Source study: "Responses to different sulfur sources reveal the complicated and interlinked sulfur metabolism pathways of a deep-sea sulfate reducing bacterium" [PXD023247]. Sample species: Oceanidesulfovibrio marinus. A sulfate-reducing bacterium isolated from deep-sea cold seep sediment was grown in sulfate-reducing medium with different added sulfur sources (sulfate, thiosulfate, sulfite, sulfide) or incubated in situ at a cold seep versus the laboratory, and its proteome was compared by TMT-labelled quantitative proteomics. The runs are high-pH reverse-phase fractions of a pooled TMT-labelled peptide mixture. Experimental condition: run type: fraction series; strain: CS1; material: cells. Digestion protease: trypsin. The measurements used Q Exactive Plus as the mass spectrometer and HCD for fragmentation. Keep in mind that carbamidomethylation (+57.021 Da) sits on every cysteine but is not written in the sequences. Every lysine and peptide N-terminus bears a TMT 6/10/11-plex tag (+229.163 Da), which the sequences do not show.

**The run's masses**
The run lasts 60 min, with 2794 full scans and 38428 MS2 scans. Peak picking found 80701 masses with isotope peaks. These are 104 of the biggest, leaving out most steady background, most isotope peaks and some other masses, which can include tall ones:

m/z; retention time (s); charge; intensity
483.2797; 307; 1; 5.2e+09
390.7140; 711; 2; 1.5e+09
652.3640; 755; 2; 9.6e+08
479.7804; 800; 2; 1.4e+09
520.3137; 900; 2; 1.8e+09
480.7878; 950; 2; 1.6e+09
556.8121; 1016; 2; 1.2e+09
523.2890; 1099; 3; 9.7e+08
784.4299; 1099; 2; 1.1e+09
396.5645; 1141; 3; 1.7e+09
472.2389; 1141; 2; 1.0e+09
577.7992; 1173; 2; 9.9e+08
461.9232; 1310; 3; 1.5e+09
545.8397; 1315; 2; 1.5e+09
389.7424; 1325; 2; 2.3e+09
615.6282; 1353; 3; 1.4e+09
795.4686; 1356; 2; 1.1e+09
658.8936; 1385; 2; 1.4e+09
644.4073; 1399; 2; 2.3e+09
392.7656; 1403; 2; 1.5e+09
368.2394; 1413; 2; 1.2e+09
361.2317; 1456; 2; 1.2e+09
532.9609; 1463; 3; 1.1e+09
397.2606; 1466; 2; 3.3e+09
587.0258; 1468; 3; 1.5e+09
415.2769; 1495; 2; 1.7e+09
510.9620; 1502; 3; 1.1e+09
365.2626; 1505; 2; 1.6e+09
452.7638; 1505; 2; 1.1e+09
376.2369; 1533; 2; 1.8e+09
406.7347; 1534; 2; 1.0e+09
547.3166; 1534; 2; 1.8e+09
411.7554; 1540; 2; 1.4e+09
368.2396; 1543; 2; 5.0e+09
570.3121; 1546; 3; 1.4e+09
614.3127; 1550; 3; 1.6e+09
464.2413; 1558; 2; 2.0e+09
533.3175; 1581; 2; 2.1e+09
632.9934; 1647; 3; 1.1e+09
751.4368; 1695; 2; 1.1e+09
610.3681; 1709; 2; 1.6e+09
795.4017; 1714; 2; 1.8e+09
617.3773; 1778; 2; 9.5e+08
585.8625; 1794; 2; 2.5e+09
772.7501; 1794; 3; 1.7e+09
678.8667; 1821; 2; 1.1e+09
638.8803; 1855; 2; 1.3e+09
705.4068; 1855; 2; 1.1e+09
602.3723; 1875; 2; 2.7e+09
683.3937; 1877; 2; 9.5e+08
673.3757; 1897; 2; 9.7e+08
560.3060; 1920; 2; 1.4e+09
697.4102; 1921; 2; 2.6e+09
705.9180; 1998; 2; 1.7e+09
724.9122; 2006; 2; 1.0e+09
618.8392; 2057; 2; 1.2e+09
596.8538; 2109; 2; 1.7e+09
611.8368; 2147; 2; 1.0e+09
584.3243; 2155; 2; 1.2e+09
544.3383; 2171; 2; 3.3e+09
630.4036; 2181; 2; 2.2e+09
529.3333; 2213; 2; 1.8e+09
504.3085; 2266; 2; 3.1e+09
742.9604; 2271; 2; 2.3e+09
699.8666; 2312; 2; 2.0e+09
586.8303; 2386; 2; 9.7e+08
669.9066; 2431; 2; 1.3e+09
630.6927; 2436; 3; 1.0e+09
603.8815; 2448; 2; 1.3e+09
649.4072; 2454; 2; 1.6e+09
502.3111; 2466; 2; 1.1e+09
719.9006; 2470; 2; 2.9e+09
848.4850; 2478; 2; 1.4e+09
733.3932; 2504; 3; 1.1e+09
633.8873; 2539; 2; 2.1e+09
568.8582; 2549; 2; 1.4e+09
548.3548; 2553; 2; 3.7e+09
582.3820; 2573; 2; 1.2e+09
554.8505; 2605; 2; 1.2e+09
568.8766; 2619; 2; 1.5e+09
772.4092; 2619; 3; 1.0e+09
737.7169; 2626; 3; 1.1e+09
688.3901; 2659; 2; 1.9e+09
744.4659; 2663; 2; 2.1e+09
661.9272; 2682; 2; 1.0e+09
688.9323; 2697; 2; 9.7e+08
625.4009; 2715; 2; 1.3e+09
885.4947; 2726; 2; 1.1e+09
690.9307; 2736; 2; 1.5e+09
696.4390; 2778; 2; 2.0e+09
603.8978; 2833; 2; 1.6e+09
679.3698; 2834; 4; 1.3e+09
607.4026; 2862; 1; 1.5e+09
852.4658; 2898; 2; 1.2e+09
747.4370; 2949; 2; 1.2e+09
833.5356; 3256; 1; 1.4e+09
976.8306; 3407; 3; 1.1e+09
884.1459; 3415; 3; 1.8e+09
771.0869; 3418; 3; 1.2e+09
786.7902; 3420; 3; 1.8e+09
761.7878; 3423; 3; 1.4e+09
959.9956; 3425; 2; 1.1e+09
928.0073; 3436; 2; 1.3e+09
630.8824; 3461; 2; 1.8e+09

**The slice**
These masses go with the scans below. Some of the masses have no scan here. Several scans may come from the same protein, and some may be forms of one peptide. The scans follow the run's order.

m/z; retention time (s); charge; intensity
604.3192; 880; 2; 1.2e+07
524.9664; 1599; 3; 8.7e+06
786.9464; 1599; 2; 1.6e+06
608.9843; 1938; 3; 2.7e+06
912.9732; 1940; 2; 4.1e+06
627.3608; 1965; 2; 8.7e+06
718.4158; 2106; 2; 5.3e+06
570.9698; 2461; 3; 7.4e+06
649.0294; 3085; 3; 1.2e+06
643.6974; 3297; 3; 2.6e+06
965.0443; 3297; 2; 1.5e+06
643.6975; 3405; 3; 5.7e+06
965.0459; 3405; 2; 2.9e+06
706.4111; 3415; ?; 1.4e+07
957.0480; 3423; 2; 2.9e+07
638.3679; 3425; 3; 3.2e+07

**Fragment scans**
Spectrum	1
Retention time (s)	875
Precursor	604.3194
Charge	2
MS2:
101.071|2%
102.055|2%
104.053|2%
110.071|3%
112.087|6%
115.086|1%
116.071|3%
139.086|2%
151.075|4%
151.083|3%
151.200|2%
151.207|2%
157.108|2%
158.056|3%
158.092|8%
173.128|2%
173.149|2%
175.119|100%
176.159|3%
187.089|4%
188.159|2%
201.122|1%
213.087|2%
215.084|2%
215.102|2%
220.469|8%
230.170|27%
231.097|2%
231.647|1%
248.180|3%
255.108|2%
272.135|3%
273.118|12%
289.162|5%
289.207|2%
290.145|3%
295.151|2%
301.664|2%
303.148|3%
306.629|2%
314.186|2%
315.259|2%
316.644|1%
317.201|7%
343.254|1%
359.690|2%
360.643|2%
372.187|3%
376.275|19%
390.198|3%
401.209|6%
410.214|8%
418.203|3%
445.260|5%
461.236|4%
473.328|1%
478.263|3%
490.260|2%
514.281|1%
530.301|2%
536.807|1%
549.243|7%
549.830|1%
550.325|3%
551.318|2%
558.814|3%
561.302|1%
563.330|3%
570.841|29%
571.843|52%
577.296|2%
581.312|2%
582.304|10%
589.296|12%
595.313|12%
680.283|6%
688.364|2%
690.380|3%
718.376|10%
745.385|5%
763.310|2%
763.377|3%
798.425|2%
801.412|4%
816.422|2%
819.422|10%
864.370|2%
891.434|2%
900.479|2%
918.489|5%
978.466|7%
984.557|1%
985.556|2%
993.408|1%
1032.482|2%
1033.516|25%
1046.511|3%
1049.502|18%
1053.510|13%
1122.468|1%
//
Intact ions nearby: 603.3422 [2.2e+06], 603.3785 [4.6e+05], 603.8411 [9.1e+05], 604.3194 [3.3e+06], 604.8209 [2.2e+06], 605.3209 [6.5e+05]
Peak identities: y1 +R at 175.119; y2 +D at 290.145; y4 +TV at 490.260; y6 +CI at 763.377; y7 +Q at 891.434; b1 +S at 317.201; b2 +Q at 445.260; b4 +CI at 718.376; b5 +T at 819.422; b6 +V at 918.489; b7 +D at 1033.516; y1-H2O at 157.108; y1-NH3 at 158.092; y2-H2O at 272.135; y2-NH3 at 273.118; y3-NH3 at 372.187; b5-H2O at 801.412; b6-H2O at 900.479; a1 at 289.207; a3 at 577.296; a4 at 690.380; p-H2O^2 at 595.313; imm Q at 101.071; imm R-NH3 at 112.087; intact tag at 230.170
Putative peptide: SQCITVDR
Est. probability: 98%
Alternatives: none
Protein: 4Fe-4S ferredoxin (E8L03_00045, A0ABX6NA03)

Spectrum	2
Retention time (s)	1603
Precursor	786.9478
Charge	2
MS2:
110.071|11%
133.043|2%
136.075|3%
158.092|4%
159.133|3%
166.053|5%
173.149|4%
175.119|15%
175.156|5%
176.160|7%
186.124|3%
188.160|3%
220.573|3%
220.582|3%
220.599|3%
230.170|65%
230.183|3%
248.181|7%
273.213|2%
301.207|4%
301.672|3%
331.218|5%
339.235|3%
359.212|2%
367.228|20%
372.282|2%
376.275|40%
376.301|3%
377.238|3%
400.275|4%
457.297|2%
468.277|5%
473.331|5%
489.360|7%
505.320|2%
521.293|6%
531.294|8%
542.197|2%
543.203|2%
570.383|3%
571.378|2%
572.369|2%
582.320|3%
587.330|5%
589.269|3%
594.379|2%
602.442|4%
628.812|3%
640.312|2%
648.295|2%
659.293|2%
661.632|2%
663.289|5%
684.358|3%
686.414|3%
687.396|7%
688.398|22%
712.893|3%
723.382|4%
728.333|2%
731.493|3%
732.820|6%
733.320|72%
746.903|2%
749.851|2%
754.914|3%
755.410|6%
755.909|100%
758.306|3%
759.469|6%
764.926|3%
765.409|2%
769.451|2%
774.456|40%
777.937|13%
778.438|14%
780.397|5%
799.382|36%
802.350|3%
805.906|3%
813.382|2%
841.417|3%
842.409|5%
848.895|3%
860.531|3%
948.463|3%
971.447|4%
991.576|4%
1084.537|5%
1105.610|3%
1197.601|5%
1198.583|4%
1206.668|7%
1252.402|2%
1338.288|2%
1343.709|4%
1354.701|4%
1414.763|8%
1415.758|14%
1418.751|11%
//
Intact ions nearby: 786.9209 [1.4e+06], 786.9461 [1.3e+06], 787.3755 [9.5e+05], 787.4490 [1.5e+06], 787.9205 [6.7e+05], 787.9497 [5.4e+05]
Peak identities: y1 +K at 376.275; y2 +I at 489.360; y3 +I at 602.442; y4 +E at 731.493; y5 +E at 860.531; y6 +M at 991.576; y7 +N at 1105.610; y8 +T at 1206.668; b1 +H at 367.228; b2 +T at 468.277; b3 +N at 582.320; b5 +ME at 842.409; b6 +E at 971.447; b7 +I at 1084.537; b8 +I at 1197.601; a1 at 339.235; p-H2O^2 at 777.937; p-NH3^2 at 778.438; imm H at 110.071; intact tag at 230.170
Putative peptide: HTNMEEIIK
Est. probability: 99%
Alternatives: none
Protein: Glycine/betaine ABC transporter substrate-binding protein (E8L03_12620, A0ABX6NI35)

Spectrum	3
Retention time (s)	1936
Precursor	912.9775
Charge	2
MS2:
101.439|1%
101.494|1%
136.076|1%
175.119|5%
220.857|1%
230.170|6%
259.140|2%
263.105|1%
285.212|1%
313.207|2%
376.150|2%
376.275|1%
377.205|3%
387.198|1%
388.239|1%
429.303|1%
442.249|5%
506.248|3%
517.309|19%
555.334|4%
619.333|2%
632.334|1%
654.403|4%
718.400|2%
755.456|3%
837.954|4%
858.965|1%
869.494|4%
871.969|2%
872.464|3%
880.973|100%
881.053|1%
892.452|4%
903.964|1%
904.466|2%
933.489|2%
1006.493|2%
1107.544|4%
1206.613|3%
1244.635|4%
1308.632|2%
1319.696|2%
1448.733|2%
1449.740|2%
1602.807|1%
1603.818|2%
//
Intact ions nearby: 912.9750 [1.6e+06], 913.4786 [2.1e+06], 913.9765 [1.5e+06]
Peak identities: y1 +R at 175.119; y4 +LQT at 517.309; y5 +D at 632.334; y7 +PY at 892.452; y8 +N at 1006.493; y9 +T at 1107.544; y10 +V at 1206.613; y11 +I at 1319.696; y12 +E at 1448.733; b1 +M[Oxidation] at 377.205; b2 +E at 506.248; b3 +I at 619.333; b4 +V at 718.400; b6 +TN at 933.489; b9 +PYD at 1308.632; y2-NH3 at 259.140; y3-NH3 at 387.198; b2-CH4SO at 442.249; b3-CH4SO at 555.334; b4-CH4SO at 654.403; b6-CH4SO at 869.494; b9-CH4SO at 1244.635; p-CH4SO^2 at 880.973; p-H2O^2 at 903.964; p-NH3^2 at 904.466; int. PYD at 376.150; imm Y at 136.076; intact tag at 230.170; y12 iso1 at 1449.740
Putative peptide: M[Oxidation]EIVTNPYDLQTR
Est. probability: 99%
Alternatives: none
Protein: Pantothenate synthetase (panC, A0ABX6NH73)

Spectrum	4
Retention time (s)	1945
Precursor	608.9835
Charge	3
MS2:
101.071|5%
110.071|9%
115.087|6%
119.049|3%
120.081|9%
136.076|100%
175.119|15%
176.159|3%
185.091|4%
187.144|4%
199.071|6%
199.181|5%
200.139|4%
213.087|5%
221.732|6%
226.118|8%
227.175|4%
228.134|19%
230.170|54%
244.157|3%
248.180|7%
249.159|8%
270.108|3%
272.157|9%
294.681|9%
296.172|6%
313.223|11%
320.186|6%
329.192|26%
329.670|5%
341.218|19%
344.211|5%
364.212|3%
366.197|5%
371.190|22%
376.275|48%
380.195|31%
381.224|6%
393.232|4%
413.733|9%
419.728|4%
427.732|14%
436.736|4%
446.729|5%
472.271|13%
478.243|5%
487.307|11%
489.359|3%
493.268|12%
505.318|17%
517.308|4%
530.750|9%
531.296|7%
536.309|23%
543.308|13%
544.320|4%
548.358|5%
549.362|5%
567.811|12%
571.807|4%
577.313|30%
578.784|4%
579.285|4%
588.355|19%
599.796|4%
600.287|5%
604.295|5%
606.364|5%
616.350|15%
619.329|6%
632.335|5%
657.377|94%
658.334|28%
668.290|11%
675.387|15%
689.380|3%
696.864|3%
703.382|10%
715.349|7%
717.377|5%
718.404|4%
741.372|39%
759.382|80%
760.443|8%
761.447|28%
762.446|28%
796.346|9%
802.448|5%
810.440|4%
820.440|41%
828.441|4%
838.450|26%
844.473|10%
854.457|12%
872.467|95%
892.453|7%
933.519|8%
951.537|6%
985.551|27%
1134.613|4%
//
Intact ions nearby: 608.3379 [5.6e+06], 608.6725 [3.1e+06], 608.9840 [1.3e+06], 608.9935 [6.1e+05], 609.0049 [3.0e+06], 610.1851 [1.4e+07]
The same neutral mass as scan 3, in a different charge state and at about the same time. The peaks in common include scan 3's b3, b4, y1, y4, y5 and y7.
Peak identities: y1 +R at 175.119; y4 +LQT at 517.308; y5 +D at 632.335; y7 +PY at 892.453; y7^2 at 446.729; b3 +M[Oxidation]EI at 619.329; b4 +V at 718.404; imm Q at 101.071; imm Y at 136.076; intact tag at 230.170
Putative peptide: M[Oxidation]EIVTNPYDLQTR
Est. probability: 90%
Alternatives: none
Protein: Pantothenate synthetase (panC, A0ABX6NH73)

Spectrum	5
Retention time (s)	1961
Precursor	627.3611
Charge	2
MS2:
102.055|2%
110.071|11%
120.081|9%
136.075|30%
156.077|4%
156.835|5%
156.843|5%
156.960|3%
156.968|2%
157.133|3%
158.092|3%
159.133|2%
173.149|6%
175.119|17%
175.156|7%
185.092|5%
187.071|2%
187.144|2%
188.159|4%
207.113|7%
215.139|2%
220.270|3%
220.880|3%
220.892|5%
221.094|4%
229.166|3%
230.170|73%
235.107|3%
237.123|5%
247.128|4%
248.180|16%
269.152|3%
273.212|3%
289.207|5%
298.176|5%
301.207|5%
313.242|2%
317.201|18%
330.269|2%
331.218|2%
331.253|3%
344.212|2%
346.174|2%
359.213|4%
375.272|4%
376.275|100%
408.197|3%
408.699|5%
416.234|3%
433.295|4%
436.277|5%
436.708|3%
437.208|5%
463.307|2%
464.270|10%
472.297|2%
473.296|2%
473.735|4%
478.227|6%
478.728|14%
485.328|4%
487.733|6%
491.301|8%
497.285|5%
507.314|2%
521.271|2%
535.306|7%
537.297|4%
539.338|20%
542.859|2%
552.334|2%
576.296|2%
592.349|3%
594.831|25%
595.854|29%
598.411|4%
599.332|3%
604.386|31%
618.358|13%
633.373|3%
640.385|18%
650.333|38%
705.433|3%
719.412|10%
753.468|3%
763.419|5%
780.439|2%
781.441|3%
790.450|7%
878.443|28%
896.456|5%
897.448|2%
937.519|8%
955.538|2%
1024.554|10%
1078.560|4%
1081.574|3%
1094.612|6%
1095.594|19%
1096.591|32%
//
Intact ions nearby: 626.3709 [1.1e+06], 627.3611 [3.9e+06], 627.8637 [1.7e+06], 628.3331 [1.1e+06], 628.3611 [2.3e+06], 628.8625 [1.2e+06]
Peak identities: y1 +K at 376.275; y2 +D at 491.301; y3 +L at 604.386; y4 +D at 719.412; y5 +A at 790.450; y6 +F at 937.519; b1 +S at 317.201; b2 +F at 464.270; b3 +A at 535.306; b4 +D at 650.333; b5 +L at 763.419; b6 +D at 878.443; y2-H2O at 473.296; a1 at 289.207; a2 at 436.277; a3 at 507.314; p-H2O^2 at 618.358; imm F at 120.081; intact tag at 230.170
Putative peptide: SFADLDK
Est. probability: 99%
Alternatives: none
Protein: Glycine/betaine ABC transporter substrate-binding protein (E8L03_12620, A0ABX6NI35)

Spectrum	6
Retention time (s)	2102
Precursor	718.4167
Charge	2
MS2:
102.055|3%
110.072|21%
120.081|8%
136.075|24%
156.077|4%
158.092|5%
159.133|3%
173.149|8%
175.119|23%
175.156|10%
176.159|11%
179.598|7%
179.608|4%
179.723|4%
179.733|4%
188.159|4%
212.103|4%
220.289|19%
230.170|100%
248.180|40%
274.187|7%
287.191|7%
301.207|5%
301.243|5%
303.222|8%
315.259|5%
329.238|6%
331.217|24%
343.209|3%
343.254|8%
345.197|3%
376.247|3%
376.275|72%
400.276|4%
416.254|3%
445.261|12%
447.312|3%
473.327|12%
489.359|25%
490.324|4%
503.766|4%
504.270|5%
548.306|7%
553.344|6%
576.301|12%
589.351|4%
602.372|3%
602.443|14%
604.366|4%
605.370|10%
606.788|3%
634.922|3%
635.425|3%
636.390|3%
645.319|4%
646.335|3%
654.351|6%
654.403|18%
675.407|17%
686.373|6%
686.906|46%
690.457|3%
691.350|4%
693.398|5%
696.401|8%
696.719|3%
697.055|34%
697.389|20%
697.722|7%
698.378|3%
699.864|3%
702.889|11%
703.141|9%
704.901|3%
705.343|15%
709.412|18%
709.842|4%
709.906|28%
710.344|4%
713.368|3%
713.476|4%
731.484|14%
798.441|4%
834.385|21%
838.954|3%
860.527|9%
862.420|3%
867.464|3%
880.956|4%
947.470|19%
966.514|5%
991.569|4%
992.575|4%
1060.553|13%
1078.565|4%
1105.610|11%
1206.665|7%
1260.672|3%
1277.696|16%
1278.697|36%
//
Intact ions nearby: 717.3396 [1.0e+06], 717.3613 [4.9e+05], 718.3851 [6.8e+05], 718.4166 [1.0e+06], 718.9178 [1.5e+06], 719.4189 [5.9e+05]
Relative to scan 2, this peptide measures about 137.06 Da lighter. The peaks in common include scan 2's y1, y2, y3, y4, y5, y6 and y7. Shifted by that mass: that scan's b2 to 331.217 (b1 here), b3 to 445.261 (b2 here), b5 to 705.343 (b4 here), b6 to 834.385 (b5 here), b7 to 947.470 (b6 here).
Peak identities: y1 +K at 376.275; y2 +I at 489.359; y3 +I at 602.443; y4 +E at 731.484; y5 +E at 860.527; y6 +M at 991.569; y7 +N at 1105.610; b1 +T at 331.217; b2 +N at 445.261; b3 +M at 576.301; b4 +E at 705.343; b5 +E at 834.385; b6 +I at 947.470; b7 +I at 1060.553; y4-H2O at 713.476; a1 at 303.222; a3 at 548.306; p-H2O^2 at 709.412; p-NH3^2 at 709.906; imm E at 102.055; intact tag at 230.170; y6 iso1 at 992.575
Putative peptide: TNMEEIIK
Est. probability: 99%
Alternatives: none
Protein: Glycine/betaine ABC transporter substrate-binding protein (E8L03_12620, A0ABX6NI35)

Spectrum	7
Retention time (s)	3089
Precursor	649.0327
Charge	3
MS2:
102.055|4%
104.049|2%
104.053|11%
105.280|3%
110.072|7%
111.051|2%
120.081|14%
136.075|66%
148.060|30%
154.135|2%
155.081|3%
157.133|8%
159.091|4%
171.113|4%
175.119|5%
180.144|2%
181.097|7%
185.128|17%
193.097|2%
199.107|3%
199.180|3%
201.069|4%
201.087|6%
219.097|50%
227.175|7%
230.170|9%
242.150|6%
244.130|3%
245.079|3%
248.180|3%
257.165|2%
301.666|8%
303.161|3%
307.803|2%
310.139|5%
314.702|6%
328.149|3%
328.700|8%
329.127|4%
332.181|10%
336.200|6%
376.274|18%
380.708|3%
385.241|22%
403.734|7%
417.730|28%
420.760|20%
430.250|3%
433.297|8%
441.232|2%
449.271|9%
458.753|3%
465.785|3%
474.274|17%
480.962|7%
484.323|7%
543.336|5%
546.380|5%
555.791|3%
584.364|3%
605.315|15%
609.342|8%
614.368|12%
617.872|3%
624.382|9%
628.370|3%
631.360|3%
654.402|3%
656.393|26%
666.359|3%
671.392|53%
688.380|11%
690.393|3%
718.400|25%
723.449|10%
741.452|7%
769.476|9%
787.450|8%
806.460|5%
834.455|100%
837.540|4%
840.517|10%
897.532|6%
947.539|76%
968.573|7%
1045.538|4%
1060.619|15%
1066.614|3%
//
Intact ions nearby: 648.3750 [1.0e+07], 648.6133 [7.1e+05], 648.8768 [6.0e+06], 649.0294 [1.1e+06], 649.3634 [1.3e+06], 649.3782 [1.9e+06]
Peak identities: y1 +R at 175.119; y4 +PIV at 484.323; y5 +M[Oxidation] at 631.360; y6 +G at 688.380; y7 +V at 787.450; b3 +DLM[Oxidation] at 605.315; b4 +L at 718.400; b7 +PTE at 1045.538; y6-CH4SO at 624.382; y7-CH4SO at 723.449; b4-CH4SO at 654.402; imm E at 102.055; imm M at 104.053; intact tag at 230.170
Putative peptide: DLM[Oxidation]LPTEIVGM[Oxidation]PIVR
Est. probability: 90%
Alternatives: none
Protein: Pantothenate synthetase (panC, A0ABX6NH73)

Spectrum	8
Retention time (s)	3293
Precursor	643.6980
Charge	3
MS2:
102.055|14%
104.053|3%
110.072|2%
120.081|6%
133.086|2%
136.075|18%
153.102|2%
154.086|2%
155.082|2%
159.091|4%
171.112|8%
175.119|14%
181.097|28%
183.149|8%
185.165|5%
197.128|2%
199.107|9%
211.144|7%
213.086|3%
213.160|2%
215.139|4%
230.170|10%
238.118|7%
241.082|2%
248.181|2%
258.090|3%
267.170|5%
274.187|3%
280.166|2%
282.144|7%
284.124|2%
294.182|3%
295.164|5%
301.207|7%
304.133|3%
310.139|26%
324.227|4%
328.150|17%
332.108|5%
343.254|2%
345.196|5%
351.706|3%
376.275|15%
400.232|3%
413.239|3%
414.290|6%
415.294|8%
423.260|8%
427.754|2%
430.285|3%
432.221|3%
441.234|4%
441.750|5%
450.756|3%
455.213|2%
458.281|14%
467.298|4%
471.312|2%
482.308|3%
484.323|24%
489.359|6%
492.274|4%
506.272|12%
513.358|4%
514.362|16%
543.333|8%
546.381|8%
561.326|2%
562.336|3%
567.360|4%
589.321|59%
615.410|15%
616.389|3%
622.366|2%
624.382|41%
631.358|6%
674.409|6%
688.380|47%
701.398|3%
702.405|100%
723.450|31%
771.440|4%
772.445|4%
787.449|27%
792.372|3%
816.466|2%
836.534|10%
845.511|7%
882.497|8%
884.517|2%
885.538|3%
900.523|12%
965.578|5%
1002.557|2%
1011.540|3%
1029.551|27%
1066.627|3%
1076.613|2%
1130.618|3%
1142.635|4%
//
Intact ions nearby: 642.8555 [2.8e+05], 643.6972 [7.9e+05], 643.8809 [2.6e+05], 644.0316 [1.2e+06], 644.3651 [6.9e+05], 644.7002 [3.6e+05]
Relative to scan 7, this peptide measures about 16.00 Da lighter. Recurring here: scan 7's y1, y4, y5, y6 and y7. Shifted by that mass: that scan's b3 to 589.321, b4 to 702.405, b7 to 1029.551.
Peak identities: y1 +R at 175.119; y2 +V at 274.187; y4 +PI at 484.323; y5 +M[Oxidation] at 631.358; y6 +G at 688.380; y7 +V at 787.449; y10 +TEI at 1130.618; b1 +D at 345.196; b2 +L at 458.281; b3 +M at 589.321; b4 +L at 702.405; b7 +PTE at 1029.551; b8 +I at 1142.635; y4-NH3 at 467.298; y5-CH4SO at 567.360; y6-CH4SO at 624.382; y7-CH4SO at 723.450; y8-CH4SO at 836.534; y9-CH4SO at 965.578; y10-CH4SO at 1066.627; b6-H2O at 882.497; b7-H2O at 1011.540; a2 at 430.285; a3 at 561.326; a4 at 674.409; p-CH4SO^3 at 622.366; int. PT-CO at 171.112; int. PT-H2O at 181.097; int. LP-CO at 183.149; int. IV-CO at 185.165; int. PT at 199.107; int. LP at 211.144; int. IV at 213.160; int. VGM[Oxidation] at 304.133; int. PTE-H2O at 310.139; int. PTE at 328.150; int. LPTE at 441.234; imm E at 102.055; imm M at 104.053; intact tag at 230.170
Putative peptide: DLMLPTEIVGM[Oxidation]PIVR
Est. probability: 99%
Alternatives: none
Protein: Pantothenate synthetase (panC, A0ABX6NH73)

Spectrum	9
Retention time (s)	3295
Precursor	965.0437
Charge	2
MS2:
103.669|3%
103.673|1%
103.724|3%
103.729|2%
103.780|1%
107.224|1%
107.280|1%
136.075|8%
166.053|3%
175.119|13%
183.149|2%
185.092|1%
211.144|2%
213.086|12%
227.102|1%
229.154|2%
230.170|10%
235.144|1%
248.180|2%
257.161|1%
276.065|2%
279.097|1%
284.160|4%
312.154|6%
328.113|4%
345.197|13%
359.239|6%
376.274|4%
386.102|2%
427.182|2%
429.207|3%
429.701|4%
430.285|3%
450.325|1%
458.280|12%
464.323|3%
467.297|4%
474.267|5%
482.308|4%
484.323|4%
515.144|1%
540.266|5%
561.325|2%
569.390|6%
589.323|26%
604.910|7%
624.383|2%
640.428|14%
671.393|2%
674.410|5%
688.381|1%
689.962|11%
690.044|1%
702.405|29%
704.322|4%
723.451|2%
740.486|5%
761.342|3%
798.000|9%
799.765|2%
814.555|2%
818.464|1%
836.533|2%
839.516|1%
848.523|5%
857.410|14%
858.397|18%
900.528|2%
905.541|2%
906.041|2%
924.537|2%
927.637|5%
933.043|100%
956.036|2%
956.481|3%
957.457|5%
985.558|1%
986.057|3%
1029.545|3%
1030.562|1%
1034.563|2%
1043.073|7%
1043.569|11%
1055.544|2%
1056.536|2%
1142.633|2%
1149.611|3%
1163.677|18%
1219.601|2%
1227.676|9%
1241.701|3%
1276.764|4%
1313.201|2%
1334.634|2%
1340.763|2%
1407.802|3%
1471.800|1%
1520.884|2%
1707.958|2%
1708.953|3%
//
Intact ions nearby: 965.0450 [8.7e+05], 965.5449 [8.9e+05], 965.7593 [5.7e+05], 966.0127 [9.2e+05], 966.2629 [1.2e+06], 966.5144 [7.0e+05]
Same neutral mass as scan 8, at another charge and at about the same time. Shared peaks include scan 8's b2, b3, b4, b7, b8, y1, y4 and y6.
Peak identities: y1 +R at 175.119; y4 +PIV at 484.323; y6 +GM[Oxidation] at 688.381; y8 +IV at 900.528; y11 +PTE at 1227.676; y12 +L at 1340.763; y13 +M at 1471.800; b1 +D at 345.197; b2 +L at 458.280; b3 +M at 589.323; b4 +L at 702.405; b7 +PTE at 1029.545; b8 +I at 1142.633; b9 +V at 1241.701; y2-NH3 at 257.161; y4-NH3 at 467.297; y6-CH4SO at 624.383; y7-CH4SO at 723.451; y8-CH4SO at 836.533; y11-CH4SO at 1163.677; y12-CH4SO at 1276.764; y13-CH4SO at 1407.802; y14-CH4SO at 1520.884; a2 at 430.285; a3 at 561.325; a4 at 674.410; p-CH4SO^2 at 933.043; p-H2O^2 at 956.036; intact tag at 230.170
Putative peptide: DLMLPTEIVGM[Oxidation]PIVR
Est. probability: 99%
Alternatives: none
Protein: Pantothenate synthetase (panC, A0ABX6NH73)

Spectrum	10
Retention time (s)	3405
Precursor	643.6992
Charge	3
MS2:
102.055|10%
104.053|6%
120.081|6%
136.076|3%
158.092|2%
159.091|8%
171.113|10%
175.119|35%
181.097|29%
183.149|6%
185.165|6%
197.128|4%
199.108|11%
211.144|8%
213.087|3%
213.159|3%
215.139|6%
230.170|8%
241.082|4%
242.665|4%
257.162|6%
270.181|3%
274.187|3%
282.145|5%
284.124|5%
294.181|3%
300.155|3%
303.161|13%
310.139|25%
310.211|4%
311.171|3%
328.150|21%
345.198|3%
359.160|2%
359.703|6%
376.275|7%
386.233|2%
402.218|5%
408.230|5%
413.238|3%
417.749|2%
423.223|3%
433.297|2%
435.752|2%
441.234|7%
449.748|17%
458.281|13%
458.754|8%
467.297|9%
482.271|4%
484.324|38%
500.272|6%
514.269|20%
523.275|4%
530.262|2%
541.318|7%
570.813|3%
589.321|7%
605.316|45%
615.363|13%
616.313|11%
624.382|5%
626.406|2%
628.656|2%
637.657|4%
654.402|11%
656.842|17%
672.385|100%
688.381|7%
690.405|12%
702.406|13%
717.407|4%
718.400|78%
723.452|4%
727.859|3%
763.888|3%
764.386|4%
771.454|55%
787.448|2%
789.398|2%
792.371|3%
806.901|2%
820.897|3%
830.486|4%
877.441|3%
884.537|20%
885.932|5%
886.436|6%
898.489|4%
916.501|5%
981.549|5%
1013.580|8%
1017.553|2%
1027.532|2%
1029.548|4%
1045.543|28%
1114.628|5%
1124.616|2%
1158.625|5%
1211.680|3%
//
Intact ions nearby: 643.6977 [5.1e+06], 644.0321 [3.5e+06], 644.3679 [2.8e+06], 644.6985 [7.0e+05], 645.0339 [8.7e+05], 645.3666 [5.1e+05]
Same neutral mass as scan 9, at another charge, but 2 min later. A modification may sit on another residue here, which would move the fragments between the two sites. Recurring here: that scan's b1, b2, y1 and y4.
Peak identities: y1 +R at 175.119; y2 +V at 274.187; y4 +PI at 484.324; y4^2 at 242.665; y5 +M at 615.363; y6 +G at 672.385; y7 +V at 771.454; y7^2 at 386.233; y8 +I at 884.537; y9 +E at 1013.580; y10 +T at 1114.628; y11 +P at 1211.680; b1 +D at 345.198; b2 +L at 458.281; b3 +M[Oxidation] at 605.316; b4 +L at 718.400; b6 +PT at 916.501; b7 +E at 1045.543; b8 +I at 1158.625; y1-NH3 at 158.092; y2-NH3 at 257.162; y4-NH3 at 467.297; b3-CH4SO at 541.318; b4-CH4SO at 654.402; b6-H2O at 898.489; b7-CH4SO at 981.549; b7-H2O at 1027.532; a4 at 690.405; a7 at 1017.553; int. PT-CO at 171.113; int. PT-H2O at 181.097; int. LP-CO at 183.149; int. IV-CO at 185.165; int. PT at 199.108; int. LP at 211.144; int. IV at 213.159; int. IVG at 270.181; int. PTE-H2O at 310.139; int. PIV at 310.211; int. PTE at 328.150; int. LPTE at 441.234; imm E at 102.055; imm M at 104.053; intact tag at 230.170
Putative peptide: DLM[Oxidation]LPTEIVGMPIVR
Est. probability: 99%
Alternatives: none
Protein: Pantothenate synthetase (panC, A0ABX6NH73)

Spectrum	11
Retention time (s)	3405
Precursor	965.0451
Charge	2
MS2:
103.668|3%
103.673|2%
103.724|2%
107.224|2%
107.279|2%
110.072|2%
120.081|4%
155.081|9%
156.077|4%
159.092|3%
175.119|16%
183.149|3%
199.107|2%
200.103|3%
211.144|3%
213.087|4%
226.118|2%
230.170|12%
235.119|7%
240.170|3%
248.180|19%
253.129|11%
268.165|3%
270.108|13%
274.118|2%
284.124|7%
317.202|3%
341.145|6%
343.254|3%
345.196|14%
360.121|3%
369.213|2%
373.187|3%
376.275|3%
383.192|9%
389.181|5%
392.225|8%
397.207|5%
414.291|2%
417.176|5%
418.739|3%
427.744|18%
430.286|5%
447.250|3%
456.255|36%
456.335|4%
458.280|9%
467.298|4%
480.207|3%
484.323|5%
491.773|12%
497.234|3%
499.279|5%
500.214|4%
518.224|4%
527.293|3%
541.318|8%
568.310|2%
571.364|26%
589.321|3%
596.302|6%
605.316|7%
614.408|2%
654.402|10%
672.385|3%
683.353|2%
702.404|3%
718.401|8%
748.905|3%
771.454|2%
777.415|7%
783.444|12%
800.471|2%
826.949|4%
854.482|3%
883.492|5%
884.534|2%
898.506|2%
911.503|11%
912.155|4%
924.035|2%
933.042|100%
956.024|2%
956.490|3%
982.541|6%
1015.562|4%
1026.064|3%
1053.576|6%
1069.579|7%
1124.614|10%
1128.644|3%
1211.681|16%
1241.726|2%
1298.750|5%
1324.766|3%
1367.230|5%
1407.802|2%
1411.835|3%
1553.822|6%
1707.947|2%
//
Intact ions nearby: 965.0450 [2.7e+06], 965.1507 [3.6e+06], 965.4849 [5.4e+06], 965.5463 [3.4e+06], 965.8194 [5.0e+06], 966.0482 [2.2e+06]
The same neutral mass as scan 10, at another charge and at about the same time. Recurring here: that scan's b3, b4, y1, y4, y6, y7, y8 and y11.
Peak identities: y1 +R at 175.119; y4 +PIV at 484.323; y6 +GM at 672.385; y7 +V at 771.454; y8 +I at 884.534; y11 +PTE at 1211.681; y12 +L at 1324.766; b1 +D at 345.196; b2 +L at 458.280; b3 +M[Oxidation] at 605.316; b4 +L at 718.401; y4-NH3 at 467.298; y13-CH4SO at 1407.802; b3-CH4SO at 541.318; b4-CH4SO at 654.402; a1 at 317.202; a2 at 430.286; p-CH4SO^2 at 933.042; intact tag at 230.170
Putative peptide: DLM[Oxidation]LPTEIVGMPIVR
Est. probability: 99%
Alternatives: none
Protein: Pantothenate synthetase (panC, A0ABX6NH73)

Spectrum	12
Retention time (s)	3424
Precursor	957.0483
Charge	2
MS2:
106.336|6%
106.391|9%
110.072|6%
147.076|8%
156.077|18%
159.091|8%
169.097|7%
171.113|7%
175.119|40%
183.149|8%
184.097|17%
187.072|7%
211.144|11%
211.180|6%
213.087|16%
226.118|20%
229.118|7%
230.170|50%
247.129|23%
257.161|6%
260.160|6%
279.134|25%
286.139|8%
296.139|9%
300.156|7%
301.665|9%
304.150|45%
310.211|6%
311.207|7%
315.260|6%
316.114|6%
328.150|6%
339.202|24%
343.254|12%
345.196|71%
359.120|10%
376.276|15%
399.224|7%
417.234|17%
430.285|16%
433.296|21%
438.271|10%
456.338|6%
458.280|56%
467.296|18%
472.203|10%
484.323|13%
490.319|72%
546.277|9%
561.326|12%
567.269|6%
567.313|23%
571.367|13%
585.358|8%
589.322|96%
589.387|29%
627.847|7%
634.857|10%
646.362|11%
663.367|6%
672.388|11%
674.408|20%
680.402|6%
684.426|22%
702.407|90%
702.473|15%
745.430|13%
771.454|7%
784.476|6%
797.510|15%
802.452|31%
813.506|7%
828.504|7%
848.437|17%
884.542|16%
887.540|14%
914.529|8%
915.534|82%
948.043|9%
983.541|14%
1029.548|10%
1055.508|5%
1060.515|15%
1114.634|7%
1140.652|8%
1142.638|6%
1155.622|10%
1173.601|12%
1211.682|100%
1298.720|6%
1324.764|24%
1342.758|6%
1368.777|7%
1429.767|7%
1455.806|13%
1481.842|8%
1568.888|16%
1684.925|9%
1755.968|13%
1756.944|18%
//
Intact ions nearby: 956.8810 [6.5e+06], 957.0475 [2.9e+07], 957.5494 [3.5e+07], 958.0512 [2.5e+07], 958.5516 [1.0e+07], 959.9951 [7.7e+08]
Compared with scan 8, this peptide measures about 15.99 Da lighter. Shared peaks include scan 8's b1, b2, b3, b4, b7, b8, y1 and y4. Shifted by that mass: that scan's y6 to 672.388, y7 to 771.454, y10 to 1114.634.
Peak identities: y1 +R at 175.119; y4 +PIV at 484.323; y6 +GM at 672.388; y7 +V at 771.454; y8 +I at 884.542; y10 +TE at 1114.634; y11 +P at 1211.682; y12 +L at 1324.764; y13 +M at 1455.806; y14 +L at 1568.888; b1 +D at 345.196; b2 +L at 458.280; b3 +M at 589.322; b4 +L at 702.407; b7 +PTE at 1029.548; b8 +I at 1142.638; b10 +VG at 1298.720; b11 +M at 1429.767; y2-NH3 at 257.161; y4-NH3 at 467.296; a2 at 430.285; a3 at 561.326; a4 at 674.408; p-H2O^2 at 948.043; int. PIV at 310.211; int. PTE at 328.150; int. EIVG at 399.224; intact tag at 230.170
Putative peptide: DLMLPTEIVGMPIVR
Est. probability: 99%
Alternatives: none
Protein: Pantothenate synthetase (panC, A0ABX6NH73)

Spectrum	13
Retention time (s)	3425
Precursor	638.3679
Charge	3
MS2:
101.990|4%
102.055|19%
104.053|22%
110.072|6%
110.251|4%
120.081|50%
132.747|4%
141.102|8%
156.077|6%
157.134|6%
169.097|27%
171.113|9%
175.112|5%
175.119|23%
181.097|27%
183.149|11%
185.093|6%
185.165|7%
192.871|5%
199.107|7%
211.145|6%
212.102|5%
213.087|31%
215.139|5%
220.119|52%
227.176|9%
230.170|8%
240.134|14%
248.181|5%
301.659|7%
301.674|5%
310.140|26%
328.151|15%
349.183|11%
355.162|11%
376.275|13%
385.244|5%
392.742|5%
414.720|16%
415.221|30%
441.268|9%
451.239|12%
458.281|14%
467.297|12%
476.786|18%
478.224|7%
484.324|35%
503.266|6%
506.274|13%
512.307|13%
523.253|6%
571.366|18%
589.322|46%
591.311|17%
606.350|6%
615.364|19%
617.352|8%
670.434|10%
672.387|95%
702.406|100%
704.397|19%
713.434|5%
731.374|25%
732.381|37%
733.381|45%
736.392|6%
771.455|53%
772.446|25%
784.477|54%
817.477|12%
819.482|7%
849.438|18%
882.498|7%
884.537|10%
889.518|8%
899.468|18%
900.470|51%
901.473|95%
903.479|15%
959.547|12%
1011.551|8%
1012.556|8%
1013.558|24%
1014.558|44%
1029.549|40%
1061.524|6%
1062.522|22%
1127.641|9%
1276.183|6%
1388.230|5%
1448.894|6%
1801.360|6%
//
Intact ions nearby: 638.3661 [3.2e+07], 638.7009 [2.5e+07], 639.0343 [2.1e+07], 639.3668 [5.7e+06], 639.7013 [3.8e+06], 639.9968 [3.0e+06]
The same neutral mass as scan 12, in a different charge state and at about the same time. Shared peaks include that scan's b3, b4, b7, y1, y4, y6, y7 and y8.
Peak identities: y1 +R at 175.119; y4 +PIV at 484.324; y5 +M at 615.364; y6 +G at 672.387; y7 +V at 771.455; y8 +I at 884.537; y11^2 +PTE at 606.350; b2 +DL at 458.281; b3 +M at 589.322; b4 +L at 702.406; b7 +PTE at 1029.549; y4-NH3 at 467.297; b6-H2O at 882.498; int. PTE-H2O at 310.140; int. PTE at 328.151; imm E at 102.055; imm M at 104.053; intact tag at 230.170
Putative peptide: DLMLPTEIVGMPIVR
Est. probability: 99%
Alternatives: none
Protein: Pantothenate synthetase (panC, A0ABX6NH73)

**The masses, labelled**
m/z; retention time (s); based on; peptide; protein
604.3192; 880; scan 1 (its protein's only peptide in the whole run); SQCITVDR; 4Fe-4S ferredoxin (A0ABX6NA03) (rests on one peptide)
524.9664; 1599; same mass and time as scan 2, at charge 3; HTNMEEIIK; Glycine/betaine ABC transporter substrate-binding protein (A0ABX6NI35)
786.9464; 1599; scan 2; HTNMEEIIK; Glycine/betaine ABC transporter substrate-binding protein (A0ABX6NI35)
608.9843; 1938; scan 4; M[Oxidation]EIVTNPYDLQTR; panC
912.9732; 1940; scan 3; M[Oxidation]EIVTNPYDLQTR; panC
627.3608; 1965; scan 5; SFADLDK; Glycine/betaine ABC transporter substrate-binding protein (A0ABX6NI35)
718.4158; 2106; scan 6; TNMEEIIK; Glycine/betaine ABC transporter substrate-binding protein (A0ABX6NI35)
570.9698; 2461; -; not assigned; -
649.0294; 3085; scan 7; DLM[Oxidation]LPTEIVGM[Oxidation]PIVR; panC
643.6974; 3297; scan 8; DLMLPTEIVGM[Oxidation]PIVR; panC
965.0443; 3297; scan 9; DLMLPTEIVGM[Oxidation]PIVR; panC
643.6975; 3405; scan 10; DLM[Oxidation]LPTEIVGMPIVR; panC
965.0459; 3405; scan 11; DLM[Oxidation]LPTEIVGMPIVR; panC
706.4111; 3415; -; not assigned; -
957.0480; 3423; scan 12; DLMLPTEIVGMPIVR; panC
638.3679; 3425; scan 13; DLMLPTEIVGMPIVR; panC

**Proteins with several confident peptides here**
- Scans 2, 5 and 6: 3 peptides of Glycine/betaine ABC transporter substrate-binding protein (E8L03_12620, A0ABX6NI35). These scans cover residues 125-131 and 150-158 of its 306 residues.
- Scans 3, 4, 7, 8, 9, 10, 11, 12 and 13: 2 peptides of Pantothenate synthetase (panC, A0ABX6NH73). These scans cover residues 1-13 and 163-177 of its 290 residues.